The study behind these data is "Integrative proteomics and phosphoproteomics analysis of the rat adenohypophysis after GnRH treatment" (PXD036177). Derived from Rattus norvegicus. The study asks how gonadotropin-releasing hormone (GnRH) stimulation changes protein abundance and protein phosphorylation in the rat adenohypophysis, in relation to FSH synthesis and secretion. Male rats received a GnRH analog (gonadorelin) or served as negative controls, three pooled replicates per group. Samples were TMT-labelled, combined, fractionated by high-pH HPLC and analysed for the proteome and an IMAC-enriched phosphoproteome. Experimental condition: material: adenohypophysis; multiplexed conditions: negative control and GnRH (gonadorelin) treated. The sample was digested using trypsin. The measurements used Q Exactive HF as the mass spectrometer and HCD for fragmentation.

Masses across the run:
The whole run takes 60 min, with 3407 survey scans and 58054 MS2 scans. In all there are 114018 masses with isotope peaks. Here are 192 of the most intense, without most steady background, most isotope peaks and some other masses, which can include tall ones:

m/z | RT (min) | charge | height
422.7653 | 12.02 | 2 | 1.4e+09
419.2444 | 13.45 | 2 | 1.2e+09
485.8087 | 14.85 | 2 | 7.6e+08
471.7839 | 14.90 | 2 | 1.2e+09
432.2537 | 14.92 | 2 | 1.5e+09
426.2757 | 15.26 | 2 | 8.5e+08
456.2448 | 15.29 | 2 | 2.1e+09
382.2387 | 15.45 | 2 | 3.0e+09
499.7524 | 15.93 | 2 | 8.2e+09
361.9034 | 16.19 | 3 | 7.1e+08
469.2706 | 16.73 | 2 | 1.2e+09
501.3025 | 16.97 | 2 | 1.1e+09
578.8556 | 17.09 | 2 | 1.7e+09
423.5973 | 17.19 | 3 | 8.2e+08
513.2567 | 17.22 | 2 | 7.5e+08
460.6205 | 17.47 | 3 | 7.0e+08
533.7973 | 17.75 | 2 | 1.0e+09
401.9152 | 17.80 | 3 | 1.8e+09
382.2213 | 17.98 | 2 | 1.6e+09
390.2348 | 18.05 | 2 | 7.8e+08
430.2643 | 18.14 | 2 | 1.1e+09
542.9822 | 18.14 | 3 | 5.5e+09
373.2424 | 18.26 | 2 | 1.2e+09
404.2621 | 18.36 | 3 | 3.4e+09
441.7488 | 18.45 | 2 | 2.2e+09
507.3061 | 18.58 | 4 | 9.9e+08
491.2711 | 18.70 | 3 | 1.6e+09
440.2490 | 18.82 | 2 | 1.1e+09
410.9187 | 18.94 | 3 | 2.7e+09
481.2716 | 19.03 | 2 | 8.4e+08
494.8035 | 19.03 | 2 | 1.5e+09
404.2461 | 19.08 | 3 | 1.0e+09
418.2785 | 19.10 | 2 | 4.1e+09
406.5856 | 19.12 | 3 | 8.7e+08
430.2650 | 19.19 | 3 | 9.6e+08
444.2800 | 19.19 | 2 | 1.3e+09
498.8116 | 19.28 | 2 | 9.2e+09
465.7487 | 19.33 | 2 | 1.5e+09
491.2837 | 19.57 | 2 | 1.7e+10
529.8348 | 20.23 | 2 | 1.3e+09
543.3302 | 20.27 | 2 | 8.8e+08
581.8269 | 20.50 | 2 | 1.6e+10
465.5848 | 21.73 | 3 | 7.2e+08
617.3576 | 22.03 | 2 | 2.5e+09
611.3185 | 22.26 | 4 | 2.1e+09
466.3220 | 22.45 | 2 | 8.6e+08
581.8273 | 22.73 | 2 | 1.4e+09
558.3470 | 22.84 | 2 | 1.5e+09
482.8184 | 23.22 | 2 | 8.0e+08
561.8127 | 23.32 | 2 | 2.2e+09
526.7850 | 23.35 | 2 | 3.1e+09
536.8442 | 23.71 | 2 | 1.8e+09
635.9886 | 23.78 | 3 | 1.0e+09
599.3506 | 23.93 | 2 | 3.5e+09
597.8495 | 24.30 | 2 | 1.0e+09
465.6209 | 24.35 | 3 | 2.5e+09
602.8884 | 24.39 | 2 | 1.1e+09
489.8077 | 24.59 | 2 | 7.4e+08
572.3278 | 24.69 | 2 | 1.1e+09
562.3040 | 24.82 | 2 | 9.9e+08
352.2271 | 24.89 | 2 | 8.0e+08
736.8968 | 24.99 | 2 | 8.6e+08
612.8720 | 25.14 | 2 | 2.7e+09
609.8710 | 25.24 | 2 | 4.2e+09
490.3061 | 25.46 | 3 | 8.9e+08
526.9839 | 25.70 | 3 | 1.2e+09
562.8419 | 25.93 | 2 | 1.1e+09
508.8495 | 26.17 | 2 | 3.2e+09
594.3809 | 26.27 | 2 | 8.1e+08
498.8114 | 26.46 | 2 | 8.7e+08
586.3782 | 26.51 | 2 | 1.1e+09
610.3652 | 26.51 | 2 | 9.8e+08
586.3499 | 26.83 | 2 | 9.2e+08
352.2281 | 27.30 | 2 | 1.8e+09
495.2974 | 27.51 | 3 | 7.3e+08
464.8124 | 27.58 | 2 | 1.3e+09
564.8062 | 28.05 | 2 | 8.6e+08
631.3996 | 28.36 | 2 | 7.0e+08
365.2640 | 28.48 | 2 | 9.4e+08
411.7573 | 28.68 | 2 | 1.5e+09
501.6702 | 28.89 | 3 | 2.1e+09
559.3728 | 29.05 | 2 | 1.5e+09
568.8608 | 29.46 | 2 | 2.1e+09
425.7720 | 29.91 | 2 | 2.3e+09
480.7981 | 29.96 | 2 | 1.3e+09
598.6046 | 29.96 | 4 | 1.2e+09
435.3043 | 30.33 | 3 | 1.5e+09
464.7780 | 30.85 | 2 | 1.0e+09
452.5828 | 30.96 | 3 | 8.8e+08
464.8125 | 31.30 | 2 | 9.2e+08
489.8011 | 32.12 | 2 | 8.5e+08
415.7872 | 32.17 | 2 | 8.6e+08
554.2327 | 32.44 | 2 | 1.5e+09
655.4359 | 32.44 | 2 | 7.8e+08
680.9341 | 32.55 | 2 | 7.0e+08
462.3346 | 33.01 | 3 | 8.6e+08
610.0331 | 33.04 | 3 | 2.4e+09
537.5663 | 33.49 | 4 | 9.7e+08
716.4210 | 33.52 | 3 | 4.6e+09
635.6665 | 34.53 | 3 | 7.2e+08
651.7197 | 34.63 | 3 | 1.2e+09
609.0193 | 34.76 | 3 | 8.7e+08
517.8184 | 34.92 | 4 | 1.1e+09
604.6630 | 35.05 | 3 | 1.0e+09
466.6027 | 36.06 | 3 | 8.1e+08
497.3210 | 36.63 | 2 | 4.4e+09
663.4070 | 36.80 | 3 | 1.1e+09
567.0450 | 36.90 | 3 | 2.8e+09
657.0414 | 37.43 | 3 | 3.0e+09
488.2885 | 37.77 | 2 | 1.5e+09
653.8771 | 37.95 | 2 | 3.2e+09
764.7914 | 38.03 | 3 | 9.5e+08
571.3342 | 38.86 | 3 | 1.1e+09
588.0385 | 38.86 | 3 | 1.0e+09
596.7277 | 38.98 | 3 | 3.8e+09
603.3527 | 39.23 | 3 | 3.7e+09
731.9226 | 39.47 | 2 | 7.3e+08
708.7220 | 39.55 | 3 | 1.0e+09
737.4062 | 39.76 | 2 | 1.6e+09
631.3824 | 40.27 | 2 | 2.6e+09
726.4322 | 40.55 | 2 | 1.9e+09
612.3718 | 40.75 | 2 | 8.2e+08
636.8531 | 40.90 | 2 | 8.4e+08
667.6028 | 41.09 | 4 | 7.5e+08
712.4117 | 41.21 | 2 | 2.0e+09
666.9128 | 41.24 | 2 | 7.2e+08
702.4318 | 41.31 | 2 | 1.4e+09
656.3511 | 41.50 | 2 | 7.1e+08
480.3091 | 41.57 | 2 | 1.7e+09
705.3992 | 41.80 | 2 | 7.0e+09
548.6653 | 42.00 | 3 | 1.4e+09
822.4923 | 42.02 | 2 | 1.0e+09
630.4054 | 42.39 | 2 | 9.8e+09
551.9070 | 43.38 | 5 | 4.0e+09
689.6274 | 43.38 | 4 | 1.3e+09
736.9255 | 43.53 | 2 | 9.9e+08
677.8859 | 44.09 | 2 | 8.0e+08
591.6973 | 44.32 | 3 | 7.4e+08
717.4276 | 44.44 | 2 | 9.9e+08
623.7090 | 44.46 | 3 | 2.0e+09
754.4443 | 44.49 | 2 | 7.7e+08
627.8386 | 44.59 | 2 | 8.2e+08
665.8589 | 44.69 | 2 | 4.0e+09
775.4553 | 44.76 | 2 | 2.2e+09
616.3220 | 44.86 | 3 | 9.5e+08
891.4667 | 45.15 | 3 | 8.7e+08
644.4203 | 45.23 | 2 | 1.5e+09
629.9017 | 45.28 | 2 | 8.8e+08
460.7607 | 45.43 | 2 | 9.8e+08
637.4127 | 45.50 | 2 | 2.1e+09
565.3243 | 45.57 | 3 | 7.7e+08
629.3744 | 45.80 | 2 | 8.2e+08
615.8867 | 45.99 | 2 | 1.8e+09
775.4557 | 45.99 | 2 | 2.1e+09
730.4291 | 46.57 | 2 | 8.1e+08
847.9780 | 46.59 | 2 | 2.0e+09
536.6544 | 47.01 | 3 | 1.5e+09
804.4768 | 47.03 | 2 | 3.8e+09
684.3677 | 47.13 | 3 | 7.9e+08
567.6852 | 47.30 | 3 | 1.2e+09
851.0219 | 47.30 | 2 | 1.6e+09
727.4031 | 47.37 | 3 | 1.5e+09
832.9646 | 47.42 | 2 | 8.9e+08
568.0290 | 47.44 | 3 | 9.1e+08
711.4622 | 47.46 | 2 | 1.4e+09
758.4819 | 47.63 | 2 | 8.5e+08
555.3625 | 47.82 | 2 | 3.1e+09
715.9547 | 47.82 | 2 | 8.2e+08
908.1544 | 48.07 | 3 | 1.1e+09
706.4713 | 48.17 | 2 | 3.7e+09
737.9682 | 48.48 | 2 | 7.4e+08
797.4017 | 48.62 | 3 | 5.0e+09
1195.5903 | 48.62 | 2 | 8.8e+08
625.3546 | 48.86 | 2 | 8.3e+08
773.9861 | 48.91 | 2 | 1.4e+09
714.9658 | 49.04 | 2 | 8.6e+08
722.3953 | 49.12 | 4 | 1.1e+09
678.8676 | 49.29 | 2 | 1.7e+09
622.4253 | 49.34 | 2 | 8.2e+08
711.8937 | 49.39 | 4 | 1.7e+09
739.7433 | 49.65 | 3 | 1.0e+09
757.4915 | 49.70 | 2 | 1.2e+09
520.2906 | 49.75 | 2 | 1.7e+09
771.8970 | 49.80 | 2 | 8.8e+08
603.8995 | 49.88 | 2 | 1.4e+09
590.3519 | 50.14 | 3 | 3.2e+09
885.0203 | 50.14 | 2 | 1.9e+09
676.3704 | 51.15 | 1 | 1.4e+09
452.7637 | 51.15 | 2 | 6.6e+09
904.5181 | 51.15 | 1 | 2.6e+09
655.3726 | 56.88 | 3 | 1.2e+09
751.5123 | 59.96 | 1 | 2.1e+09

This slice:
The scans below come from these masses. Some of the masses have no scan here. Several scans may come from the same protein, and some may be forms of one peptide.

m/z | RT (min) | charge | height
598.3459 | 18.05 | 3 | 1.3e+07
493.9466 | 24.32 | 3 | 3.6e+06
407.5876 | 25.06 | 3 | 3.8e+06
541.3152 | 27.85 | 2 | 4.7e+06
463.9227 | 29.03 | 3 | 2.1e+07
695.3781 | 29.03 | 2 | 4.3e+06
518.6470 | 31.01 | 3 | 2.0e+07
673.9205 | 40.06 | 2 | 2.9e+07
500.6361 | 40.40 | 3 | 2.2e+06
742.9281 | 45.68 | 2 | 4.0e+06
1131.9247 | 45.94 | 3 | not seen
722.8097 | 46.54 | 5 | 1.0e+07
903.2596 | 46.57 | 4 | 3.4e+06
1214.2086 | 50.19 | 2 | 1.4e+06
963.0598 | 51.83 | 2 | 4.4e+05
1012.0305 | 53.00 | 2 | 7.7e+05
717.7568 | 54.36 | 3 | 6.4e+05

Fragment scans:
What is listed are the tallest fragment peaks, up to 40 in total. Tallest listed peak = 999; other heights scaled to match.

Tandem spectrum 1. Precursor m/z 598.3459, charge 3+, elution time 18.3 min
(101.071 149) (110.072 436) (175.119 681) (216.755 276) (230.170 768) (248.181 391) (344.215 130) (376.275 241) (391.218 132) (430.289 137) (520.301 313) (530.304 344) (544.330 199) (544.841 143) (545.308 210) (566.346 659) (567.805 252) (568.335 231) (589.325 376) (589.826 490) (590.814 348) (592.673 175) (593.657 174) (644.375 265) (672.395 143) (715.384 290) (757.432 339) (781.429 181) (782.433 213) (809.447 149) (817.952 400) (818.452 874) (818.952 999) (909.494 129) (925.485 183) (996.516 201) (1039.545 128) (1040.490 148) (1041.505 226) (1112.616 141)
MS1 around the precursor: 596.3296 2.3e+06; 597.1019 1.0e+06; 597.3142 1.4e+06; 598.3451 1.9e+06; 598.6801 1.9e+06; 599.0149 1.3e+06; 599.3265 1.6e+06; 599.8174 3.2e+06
Hits:
1. (tmt)-NIEK(tmt)EC(cam)NAK(tmt) (fairly confident, 90%)
Fragment ions:
230.170	cleaved tag
344.215	b(1)
376.275	y(1)
430.289	y(2)-NH3
544.330	y(3)-NH3
568.335	b(3)-H2O
592.673	prec-NH3^3
Likely interfering peptide: (tmt)-SINQQSGAHVELQR/3 at m/z 599.33, with y(1) 175.119, y(4) 545.308, y(5) 644.375, y(6) 781.429, y(8) 909.494, y(9) 996.516

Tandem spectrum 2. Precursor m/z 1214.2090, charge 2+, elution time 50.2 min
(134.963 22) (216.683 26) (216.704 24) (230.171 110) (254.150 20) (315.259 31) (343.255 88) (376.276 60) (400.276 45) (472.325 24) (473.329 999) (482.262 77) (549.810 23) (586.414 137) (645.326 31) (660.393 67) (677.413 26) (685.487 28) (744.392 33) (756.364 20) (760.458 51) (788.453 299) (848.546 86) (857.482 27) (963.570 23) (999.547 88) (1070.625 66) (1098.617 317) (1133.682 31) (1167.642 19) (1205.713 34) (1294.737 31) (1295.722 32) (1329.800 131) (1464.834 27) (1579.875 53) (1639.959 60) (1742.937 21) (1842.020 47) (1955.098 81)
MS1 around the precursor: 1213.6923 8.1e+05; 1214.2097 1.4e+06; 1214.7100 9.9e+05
Hits:
1. (tmt)-IGPYQPNVPVGIDYVIPK(tmt) (confident, 99%)
Fragment ions:
230.171	cleaved tag
254.150	PVG internal
315.259	a(1)
343.255	b(1)
376.276	y(1)
400.276	b(2)
473.329	y(2)
482.262	PVGID internal
586.414	y(3)
645.326	PVGIDY internal
660.393	b(4)
685.487	y(4)
760.458	a(5)
788.453	b(5)
848.546	y(5)
963.570	y(6)
999.547	b(7)
1070.625	a(8)
1098.617	b(8)
1133.682	y(8)
1294.737	b(10)
1329.800	y(10)
1464.834	b(12)
1579.875	b(13)
1639.959	y(13)
1742.937	b(14)
1955.098	b(16)

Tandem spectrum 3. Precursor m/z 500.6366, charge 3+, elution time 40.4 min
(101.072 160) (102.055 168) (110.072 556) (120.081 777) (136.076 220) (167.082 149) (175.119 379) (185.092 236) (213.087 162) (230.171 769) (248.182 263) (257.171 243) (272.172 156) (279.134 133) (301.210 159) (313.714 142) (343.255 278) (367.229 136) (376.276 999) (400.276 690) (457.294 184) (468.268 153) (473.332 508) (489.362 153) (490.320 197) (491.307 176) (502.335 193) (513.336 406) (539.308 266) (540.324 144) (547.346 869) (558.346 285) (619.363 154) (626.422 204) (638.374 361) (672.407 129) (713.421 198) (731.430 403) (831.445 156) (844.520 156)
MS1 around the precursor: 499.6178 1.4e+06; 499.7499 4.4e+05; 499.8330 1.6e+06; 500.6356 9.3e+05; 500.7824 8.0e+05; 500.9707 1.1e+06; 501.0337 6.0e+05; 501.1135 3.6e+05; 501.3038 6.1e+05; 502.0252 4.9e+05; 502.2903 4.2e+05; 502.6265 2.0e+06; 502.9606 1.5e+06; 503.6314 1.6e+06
Hits: unidentified

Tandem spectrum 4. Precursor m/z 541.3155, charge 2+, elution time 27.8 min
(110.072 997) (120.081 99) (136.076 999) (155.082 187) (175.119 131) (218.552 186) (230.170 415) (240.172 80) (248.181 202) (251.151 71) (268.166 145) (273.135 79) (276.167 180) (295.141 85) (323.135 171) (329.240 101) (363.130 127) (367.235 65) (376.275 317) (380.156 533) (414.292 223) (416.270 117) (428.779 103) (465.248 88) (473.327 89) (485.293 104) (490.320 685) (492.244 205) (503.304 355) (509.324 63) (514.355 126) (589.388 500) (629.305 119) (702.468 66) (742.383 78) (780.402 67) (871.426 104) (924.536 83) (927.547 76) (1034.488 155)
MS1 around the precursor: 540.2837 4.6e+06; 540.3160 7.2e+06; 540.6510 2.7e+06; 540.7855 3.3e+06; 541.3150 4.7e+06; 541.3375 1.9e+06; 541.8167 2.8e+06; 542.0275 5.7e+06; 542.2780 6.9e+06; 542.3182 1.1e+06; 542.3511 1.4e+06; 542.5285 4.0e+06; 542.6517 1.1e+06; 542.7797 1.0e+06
Hits: none found
Seems to contain ions of: (tmt)-VSSYGGTLHYELHSETR/4 at m/z 542.03, with y(1) 175.119, y(2) 276.167, b(2) 416.270, y(4) 492.244, b(3) 503.304, y(6) 742.383, y(7) 871.426, y(8) 1034.488

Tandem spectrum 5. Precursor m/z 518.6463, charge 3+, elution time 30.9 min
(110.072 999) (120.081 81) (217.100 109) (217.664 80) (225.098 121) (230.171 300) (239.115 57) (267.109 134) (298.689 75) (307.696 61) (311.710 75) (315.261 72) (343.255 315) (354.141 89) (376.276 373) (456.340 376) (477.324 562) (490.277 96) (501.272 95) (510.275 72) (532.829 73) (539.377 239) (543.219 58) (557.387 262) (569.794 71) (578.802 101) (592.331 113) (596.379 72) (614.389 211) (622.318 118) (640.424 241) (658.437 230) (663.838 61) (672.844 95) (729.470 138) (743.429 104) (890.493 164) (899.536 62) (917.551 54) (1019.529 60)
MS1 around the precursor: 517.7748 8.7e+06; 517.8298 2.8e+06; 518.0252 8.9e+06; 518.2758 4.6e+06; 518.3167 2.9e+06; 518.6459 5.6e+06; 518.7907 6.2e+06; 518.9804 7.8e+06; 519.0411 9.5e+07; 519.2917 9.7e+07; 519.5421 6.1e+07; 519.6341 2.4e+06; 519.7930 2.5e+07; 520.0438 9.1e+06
Hits: none found

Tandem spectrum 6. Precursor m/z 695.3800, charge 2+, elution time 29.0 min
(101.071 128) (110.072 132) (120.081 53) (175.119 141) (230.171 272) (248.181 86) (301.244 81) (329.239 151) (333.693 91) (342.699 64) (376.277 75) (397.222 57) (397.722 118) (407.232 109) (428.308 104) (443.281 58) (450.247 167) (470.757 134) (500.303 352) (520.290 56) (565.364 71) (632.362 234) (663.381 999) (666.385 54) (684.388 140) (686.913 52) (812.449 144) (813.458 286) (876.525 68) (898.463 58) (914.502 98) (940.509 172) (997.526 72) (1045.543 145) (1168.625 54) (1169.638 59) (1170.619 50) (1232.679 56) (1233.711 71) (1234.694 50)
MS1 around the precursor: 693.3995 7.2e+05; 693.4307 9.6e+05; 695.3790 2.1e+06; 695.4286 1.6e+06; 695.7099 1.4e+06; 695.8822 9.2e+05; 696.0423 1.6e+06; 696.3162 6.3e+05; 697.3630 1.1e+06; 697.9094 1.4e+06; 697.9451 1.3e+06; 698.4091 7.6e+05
Hits:
1. (tmt)-VVHIM(ox)DFQR (confident, 99%)
Fragment ions:
101.071	immonium Q
110.072	immonium H
120.081	immonium F
175.119	y(1)
230.171	cleaved tag
301.244	a(1)
329.239	b(1)
428.308	b(2)
450.247	y(3)
470.757	b(6)^2
565.364	b(3)
663.381	prec-CH4SO^2
940.509	b(6)
997.526	y(8)-CH4SO

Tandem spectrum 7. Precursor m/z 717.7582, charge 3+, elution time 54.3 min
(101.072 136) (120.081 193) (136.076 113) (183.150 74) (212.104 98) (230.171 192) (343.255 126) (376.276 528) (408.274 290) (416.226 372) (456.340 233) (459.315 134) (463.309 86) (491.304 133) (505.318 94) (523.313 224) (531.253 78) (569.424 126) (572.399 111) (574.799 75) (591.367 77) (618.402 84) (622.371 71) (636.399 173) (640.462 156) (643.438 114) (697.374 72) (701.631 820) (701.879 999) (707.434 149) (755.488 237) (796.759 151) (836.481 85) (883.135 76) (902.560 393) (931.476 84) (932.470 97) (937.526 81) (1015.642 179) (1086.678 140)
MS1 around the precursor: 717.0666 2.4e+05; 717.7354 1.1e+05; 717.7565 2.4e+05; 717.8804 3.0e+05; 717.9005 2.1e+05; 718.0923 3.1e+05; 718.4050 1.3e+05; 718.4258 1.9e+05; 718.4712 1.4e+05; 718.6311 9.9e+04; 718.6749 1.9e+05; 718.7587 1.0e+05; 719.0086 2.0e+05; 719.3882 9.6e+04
Hits: none found

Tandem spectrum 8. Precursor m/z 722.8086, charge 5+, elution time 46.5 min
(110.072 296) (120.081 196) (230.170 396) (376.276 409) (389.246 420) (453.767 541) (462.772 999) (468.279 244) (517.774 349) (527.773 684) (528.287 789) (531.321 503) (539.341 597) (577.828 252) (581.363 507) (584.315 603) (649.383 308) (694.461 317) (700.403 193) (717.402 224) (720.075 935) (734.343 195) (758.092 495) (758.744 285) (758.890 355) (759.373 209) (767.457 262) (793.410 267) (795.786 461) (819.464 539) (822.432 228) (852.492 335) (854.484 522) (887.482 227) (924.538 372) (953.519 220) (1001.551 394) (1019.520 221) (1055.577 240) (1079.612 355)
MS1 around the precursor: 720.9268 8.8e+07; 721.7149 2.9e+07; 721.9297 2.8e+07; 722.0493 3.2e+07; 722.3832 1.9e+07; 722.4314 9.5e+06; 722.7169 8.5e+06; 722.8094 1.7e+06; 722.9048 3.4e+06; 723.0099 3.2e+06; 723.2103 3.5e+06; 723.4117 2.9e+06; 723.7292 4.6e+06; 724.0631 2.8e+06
Hits:
1. (tmt)-HTLITEMVALNPDFK(tmt)PPADYK(tmt)PPATR (fairly confident, 90%)
Fragment ions:
110.072	immonium H
120.081	immonium F
230.170	cleaved tag
389.246	b(5)-H2O^2
453.767	b(6)-H2O^2
462.772	b(6)^2
468.279	b(2)
531.321	y(7)^2
577.828	b(8)^2
581.363	b(3)
649.383	y(13)^3
720.075	y(15)^3
758.092	y(16)^3
795.786	y(17)^3
819.464	y(18)^3
852.492	y(19)^3
924.538	b(6)
1055.577	b(7)
1079.612	y(15)^2

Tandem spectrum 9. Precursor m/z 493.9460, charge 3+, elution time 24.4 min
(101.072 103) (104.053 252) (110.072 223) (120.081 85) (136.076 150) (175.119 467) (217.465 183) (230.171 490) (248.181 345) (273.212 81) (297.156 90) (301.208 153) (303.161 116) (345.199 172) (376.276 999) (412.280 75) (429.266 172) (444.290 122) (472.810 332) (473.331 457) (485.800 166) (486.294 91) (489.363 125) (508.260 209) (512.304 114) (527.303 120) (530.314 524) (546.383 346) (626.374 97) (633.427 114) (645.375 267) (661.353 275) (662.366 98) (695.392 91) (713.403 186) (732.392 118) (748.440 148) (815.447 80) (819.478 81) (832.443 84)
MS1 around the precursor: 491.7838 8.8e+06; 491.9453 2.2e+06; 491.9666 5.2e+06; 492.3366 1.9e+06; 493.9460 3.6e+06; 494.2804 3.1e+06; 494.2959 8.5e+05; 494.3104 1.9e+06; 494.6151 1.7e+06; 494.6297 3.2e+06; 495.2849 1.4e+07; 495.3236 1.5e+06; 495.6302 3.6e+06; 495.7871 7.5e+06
Hits:
1. (tmt)-AQTMAN(deam)SGIK(tmt) (confident, 98%)
Fragment ions:
101.072	immonium Q
104.053	immonium M
230.171	cleaved tag
273.212	a(1)
301.208	b(1)
376.276	y(1)
429.266	b(2)
489.363	y(2)
512.304	b(3)-H2O
530.314	b(3)
546.383	y(3)
661.353	b(4)
732.392	b(5)
748.440	y(5)
819.478	y(6)

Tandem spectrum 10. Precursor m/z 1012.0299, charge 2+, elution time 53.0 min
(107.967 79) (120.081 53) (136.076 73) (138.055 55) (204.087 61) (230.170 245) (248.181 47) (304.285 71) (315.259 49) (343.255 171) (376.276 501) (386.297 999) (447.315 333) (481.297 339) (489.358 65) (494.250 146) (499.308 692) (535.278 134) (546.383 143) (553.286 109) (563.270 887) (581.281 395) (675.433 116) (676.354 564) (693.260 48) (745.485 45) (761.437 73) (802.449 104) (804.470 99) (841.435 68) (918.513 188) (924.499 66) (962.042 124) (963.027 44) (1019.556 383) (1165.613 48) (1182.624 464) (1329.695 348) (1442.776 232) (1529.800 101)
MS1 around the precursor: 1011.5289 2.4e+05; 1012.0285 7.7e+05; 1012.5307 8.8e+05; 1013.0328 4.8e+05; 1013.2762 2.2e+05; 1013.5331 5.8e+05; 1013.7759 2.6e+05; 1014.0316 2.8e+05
Hits:
1. (tmt)-LC(triox)SLFYTNEEVAK(tmt) (fairly confident, 90%)
Fragment ions:
120.081	immonium F
136.076	immonium Y
230.170	cleaved tag
315.259	a(1)
343.255	b(1)
376.276	y(1)
447.315	y(2)
494.250	b(2)
546.383	y(3)
553.286	a(3)
563.270	b(3)-H2O
581.281	b(3)
675.433	y(4)
676.354	b(4)-H2O
804.470	y(5)
841.435	b(5)
918.513	y(6)
1019.556	y(7)
1182.624	y(8)
1329.695	y(9)
1442.776	y(10)
1529.800	y(11)

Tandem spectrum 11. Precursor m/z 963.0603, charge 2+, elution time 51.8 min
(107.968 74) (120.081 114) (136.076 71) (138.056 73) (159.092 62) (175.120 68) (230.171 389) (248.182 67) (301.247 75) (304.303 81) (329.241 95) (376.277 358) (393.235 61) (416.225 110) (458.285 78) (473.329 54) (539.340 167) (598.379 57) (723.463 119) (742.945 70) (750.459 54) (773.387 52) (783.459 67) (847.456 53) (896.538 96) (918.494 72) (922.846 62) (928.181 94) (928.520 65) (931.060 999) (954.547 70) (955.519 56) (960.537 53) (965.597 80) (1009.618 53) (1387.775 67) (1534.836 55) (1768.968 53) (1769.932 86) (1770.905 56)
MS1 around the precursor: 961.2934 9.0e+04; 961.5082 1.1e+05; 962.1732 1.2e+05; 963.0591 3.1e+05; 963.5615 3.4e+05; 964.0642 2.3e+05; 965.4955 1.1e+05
Hits:
1. (tmt)-VEM(ox)LEIIEAIYK(tmt) (confident, 99%)
Fragment ions:
136.076	immonium Y
230.171	cleaved tag
301.247	a(1)
329.241	b(1)
376.277	y(1)
458.285	b(2)
539.340	y(2)
723.463	y(4)
847.456	b(5)
896.538	b(6)-CH4SO
931.060	prec-CH4SO^2
954.547	prec-NH3^2
960.537	b(6)
965.597	y(6)
1009.618	b(7)-CH4SO

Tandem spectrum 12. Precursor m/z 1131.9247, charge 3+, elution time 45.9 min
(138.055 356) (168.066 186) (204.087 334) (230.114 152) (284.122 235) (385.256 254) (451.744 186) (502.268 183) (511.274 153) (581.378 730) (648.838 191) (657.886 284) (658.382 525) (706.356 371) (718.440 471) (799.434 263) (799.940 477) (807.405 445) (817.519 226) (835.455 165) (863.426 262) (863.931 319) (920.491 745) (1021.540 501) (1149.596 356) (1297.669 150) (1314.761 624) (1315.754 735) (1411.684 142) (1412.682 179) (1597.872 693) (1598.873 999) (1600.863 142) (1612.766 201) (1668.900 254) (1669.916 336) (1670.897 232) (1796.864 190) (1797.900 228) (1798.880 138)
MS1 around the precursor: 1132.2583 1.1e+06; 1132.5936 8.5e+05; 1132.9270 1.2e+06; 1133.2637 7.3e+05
Hits:
1. (tmt)-SSSSQTLTQFDSNIAPADPDTAIVHPVPIR (fairly confident, 90%)
Fragment ions:
230.114	QT internal
284.122	PAD internal
385.256	y(3)
581.378	y(5)
657.886	y(12)^2
706.356	b(5)
718.440	y(6)
799.434	y(15)^2
799.940	y(15)^2+i
807.405	b(6)
817.519	y(7)
920.491	b(7)
1021.540	b(8)
1149.596	b(9)
1314.761	y(12)
1315.754	y(12)+i
1411.684	b(11)
1412.682	b(11)+i
1597.872	y(15)
1598.873	y(15)+i
1612.766	b(13)
1668.900	y(16)
1669.916	y(16)+i
1796.864	b(15)

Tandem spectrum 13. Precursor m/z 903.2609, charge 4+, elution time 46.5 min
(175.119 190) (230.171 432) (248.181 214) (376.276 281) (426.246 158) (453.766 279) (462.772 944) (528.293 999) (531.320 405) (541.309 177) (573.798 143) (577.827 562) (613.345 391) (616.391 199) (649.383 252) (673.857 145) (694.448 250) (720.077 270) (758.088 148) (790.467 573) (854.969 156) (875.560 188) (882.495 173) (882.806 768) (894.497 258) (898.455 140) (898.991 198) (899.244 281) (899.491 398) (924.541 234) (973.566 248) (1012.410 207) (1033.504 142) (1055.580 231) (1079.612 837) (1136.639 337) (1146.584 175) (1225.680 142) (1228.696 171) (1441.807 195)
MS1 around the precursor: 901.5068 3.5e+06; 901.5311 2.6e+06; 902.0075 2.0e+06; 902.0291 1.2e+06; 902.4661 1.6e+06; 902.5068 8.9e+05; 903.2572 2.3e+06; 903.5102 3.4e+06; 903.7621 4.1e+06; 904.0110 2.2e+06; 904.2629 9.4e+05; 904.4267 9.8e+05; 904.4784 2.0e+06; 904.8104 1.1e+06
The same neutral mass as scan 8, at another charge and at about the same time. Shared peaks include scan 8's b(6)^2, b(7), b(8)^2, y(7)^2, y(13)^3, y(15)^2, y(15)^3 and y(16)^3.
Hits:
1. (tmt)-HTLITEMVALNPDFK(tmt)PPADYK(tmt)PPATR (fairly confident, 90%)
Fragment ions:
175.119	y(1)
230.171	cleaved tag
426.246	y(4)-H2O
453.766	b(6)-H2O^2
462.772	b(6)^2
528.293	b(7)^2
531.320	y(7)^2
541.309	y(5)
577.827	b(8)^2
613.345	b(9)^2
649.383	y(13)^3
694.448	b(4)
720.077	y(15)^3
758.088	y(16)^3
898.991	prec-NH3^4
899.244	prec-NH3^4+i
899.491	prec-NH3^4+2i
924.541	b(6)
973.566	y(13)^2
1055.580	b(7)
1079.612	y(15)^2
1136.639	y(16)^2
1225.680	b(9)
1228.696	y(18)^2
1441.807	y(11)

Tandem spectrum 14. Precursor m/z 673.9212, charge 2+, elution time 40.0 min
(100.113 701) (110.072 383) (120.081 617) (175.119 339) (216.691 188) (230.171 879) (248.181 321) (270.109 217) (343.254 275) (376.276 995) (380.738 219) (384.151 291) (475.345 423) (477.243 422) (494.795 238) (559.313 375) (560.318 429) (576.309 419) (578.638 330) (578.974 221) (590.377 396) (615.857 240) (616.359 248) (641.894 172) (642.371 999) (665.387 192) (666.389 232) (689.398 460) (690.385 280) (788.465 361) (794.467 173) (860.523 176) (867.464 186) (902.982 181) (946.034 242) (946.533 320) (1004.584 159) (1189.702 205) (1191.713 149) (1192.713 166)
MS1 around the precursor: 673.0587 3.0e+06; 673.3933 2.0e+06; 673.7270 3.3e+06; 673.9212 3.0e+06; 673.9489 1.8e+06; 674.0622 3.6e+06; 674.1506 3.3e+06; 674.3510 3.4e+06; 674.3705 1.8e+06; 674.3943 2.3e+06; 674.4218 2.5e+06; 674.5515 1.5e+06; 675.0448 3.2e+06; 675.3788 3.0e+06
Hits:
1. (tmt)-ILEESGLK(tmt) (leaning, 75%)
2. (tmt)-LLPMMRK(tmt) (doubtful, 15%)
The fragments do not clearly separate these candidates.
Fragment ions for the leading candidate:
230.171	cleaved tag
343.254	b(1)
376.276	y(1)
1004.584	y(7)

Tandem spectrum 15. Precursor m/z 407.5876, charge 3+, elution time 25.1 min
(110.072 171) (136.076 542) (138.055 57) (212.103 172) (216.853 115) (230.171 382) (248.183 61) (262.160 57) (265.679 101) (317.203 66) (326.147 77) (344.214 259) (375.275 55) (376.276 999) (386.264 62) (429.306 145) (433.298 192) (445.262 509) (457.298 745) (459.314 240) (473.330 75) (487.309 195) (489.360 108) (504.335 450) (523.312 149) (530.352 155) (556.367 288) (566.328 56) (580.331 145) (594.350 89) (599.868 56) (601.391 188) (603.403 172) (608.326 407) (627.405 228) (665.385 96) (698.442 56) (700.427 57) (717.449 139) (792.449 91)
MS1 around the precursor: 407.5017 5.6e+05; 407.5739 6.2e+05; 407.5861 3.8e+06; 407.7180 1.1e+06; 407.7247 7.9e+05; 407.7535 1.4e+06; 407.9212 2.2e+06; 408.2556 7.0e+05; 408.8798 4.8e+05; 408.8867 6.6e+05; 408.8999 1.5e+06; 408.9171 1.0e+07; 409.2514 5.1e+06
Hits:
1. (tmt)-NIVAAM(ox)K(tmt) (confident, 99%)
Fragment ions:
230.171	cleaved tag
262.160	y(2)^2
344.214	b(1)
376.276	y(1)
429.306	a(2)
457.298	b(2)
459.314	y(2)-CH4SO
523.312	y(2)
530.352	y(3)-CH4SO
556.367	b(3)
594.350	y(3)
601.391	y(4)-CH4SO
627.405	b(4)
665.385	y(4)
698.442	b(5)

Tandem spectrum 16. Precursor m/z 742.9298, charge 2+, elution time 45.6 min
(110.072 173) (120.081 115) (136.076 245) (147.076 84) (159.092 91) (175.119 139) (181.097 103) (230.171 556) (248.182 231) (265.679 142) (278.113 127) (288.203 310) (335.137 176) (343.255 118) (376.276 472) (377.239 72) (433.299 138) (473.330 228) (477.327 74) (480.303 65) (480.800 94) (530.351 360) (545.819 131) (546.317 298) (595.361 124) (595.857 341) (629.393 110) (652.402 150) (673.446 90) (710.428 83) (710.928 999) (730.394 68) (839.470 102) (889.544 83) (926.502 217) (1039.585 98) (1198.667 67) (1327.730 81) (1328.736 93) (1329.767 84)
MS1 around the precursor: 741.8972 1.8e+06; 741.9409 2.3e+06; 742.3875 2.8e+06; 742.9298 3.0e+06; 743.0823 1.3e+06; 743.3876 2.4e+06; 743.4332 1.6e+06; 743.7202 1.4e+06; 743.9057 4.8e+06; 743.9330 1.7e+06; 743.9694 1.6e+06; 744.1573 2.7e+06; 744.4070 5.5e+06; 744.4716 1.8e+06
Hits:
1. (tmt)-FLEEIM(ox)TK(tmt) (tentative, 60%)
Fragment ions:
120.081	immonium F
230.171	cleaved tag
376.276	y(1)
377.239	b(1)
477.327	y(2)
673.446	y(4)-CH4SO
710.928	prec-CH4SO^2
730.394	b(4)-H2O

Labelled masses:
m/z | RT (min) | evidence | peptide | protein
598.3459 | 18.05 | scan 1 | (tmt)-NIEK(tmt)EC(cam)NAK(tmt) | Sf1
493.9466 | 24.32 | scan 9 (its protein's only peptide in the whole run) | (tmt)-AQTMAN(deam)SGIK(tmt) | Aimp1 (rests on one peptide)
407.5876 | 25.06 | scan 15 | (tmt)-NIVAAM(ox)K(tmt) | Blvrb
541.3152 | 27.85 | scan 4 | no label | -
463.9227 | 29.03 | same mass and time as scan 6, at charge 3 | (tmt)-VVHIM(ox)DFQR | Matr3
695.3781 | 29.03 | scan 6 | (tmt)-VVHIM(ox)DFQR | Matr3
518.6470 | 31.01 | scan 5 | no label | -
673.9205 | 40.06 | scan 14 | (tmt)-ILEESGLK(tmt) (uncertain) | Blvrb, if the peptide is right
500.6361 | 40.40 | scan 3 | no label | -
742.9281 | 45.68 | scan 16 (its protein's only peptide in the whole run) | (tmt)-FLEEIM(ox)TK(tmt) (uncertain) | Impdh2, if the peptide is right (rests on one peptide)
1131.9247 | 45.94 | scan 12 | (tmt)-SSSSQTLTQFDSNIAPADPDTAIVHPVPIR | Reps1
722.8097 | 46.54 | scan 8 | (tmt)-HTLITEMVALNPDFK(tmt)PPADYK(tmt)PPATR | Sf1
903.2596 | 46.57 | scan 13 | (tmt)-HTLITEMVALNPDFK(tmt)PPADYK(tmt)PPATR | Sf1
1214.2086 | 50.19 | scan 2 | (tmt)-IGPYQPNVPVGIDYVIPK(tmt) | a variant or close relative of Matr3
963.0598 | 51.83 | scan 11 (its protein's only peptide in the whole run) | (tmt)-VEM(ox)LEIIEAIYK(tmt) | Vsnl1 (rests on one peptide)
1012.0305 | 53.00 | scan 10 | (tmt)-LC(triox)SLFYTNEEVAK(tmt) | Matr3
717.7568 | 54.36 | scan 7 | no label | -

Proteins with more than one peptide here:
- Scans 1, 8 and 13: 2 peptides of Splicing factor 1 (Sf1, A0A8I6G7I2). These scans cover residues 110-135 and 166-174 of its 638 residues.
- Scans 2, 6 and 10: 3 peptides of Matrin-3 (Matr3, P43244) or of its close relatives.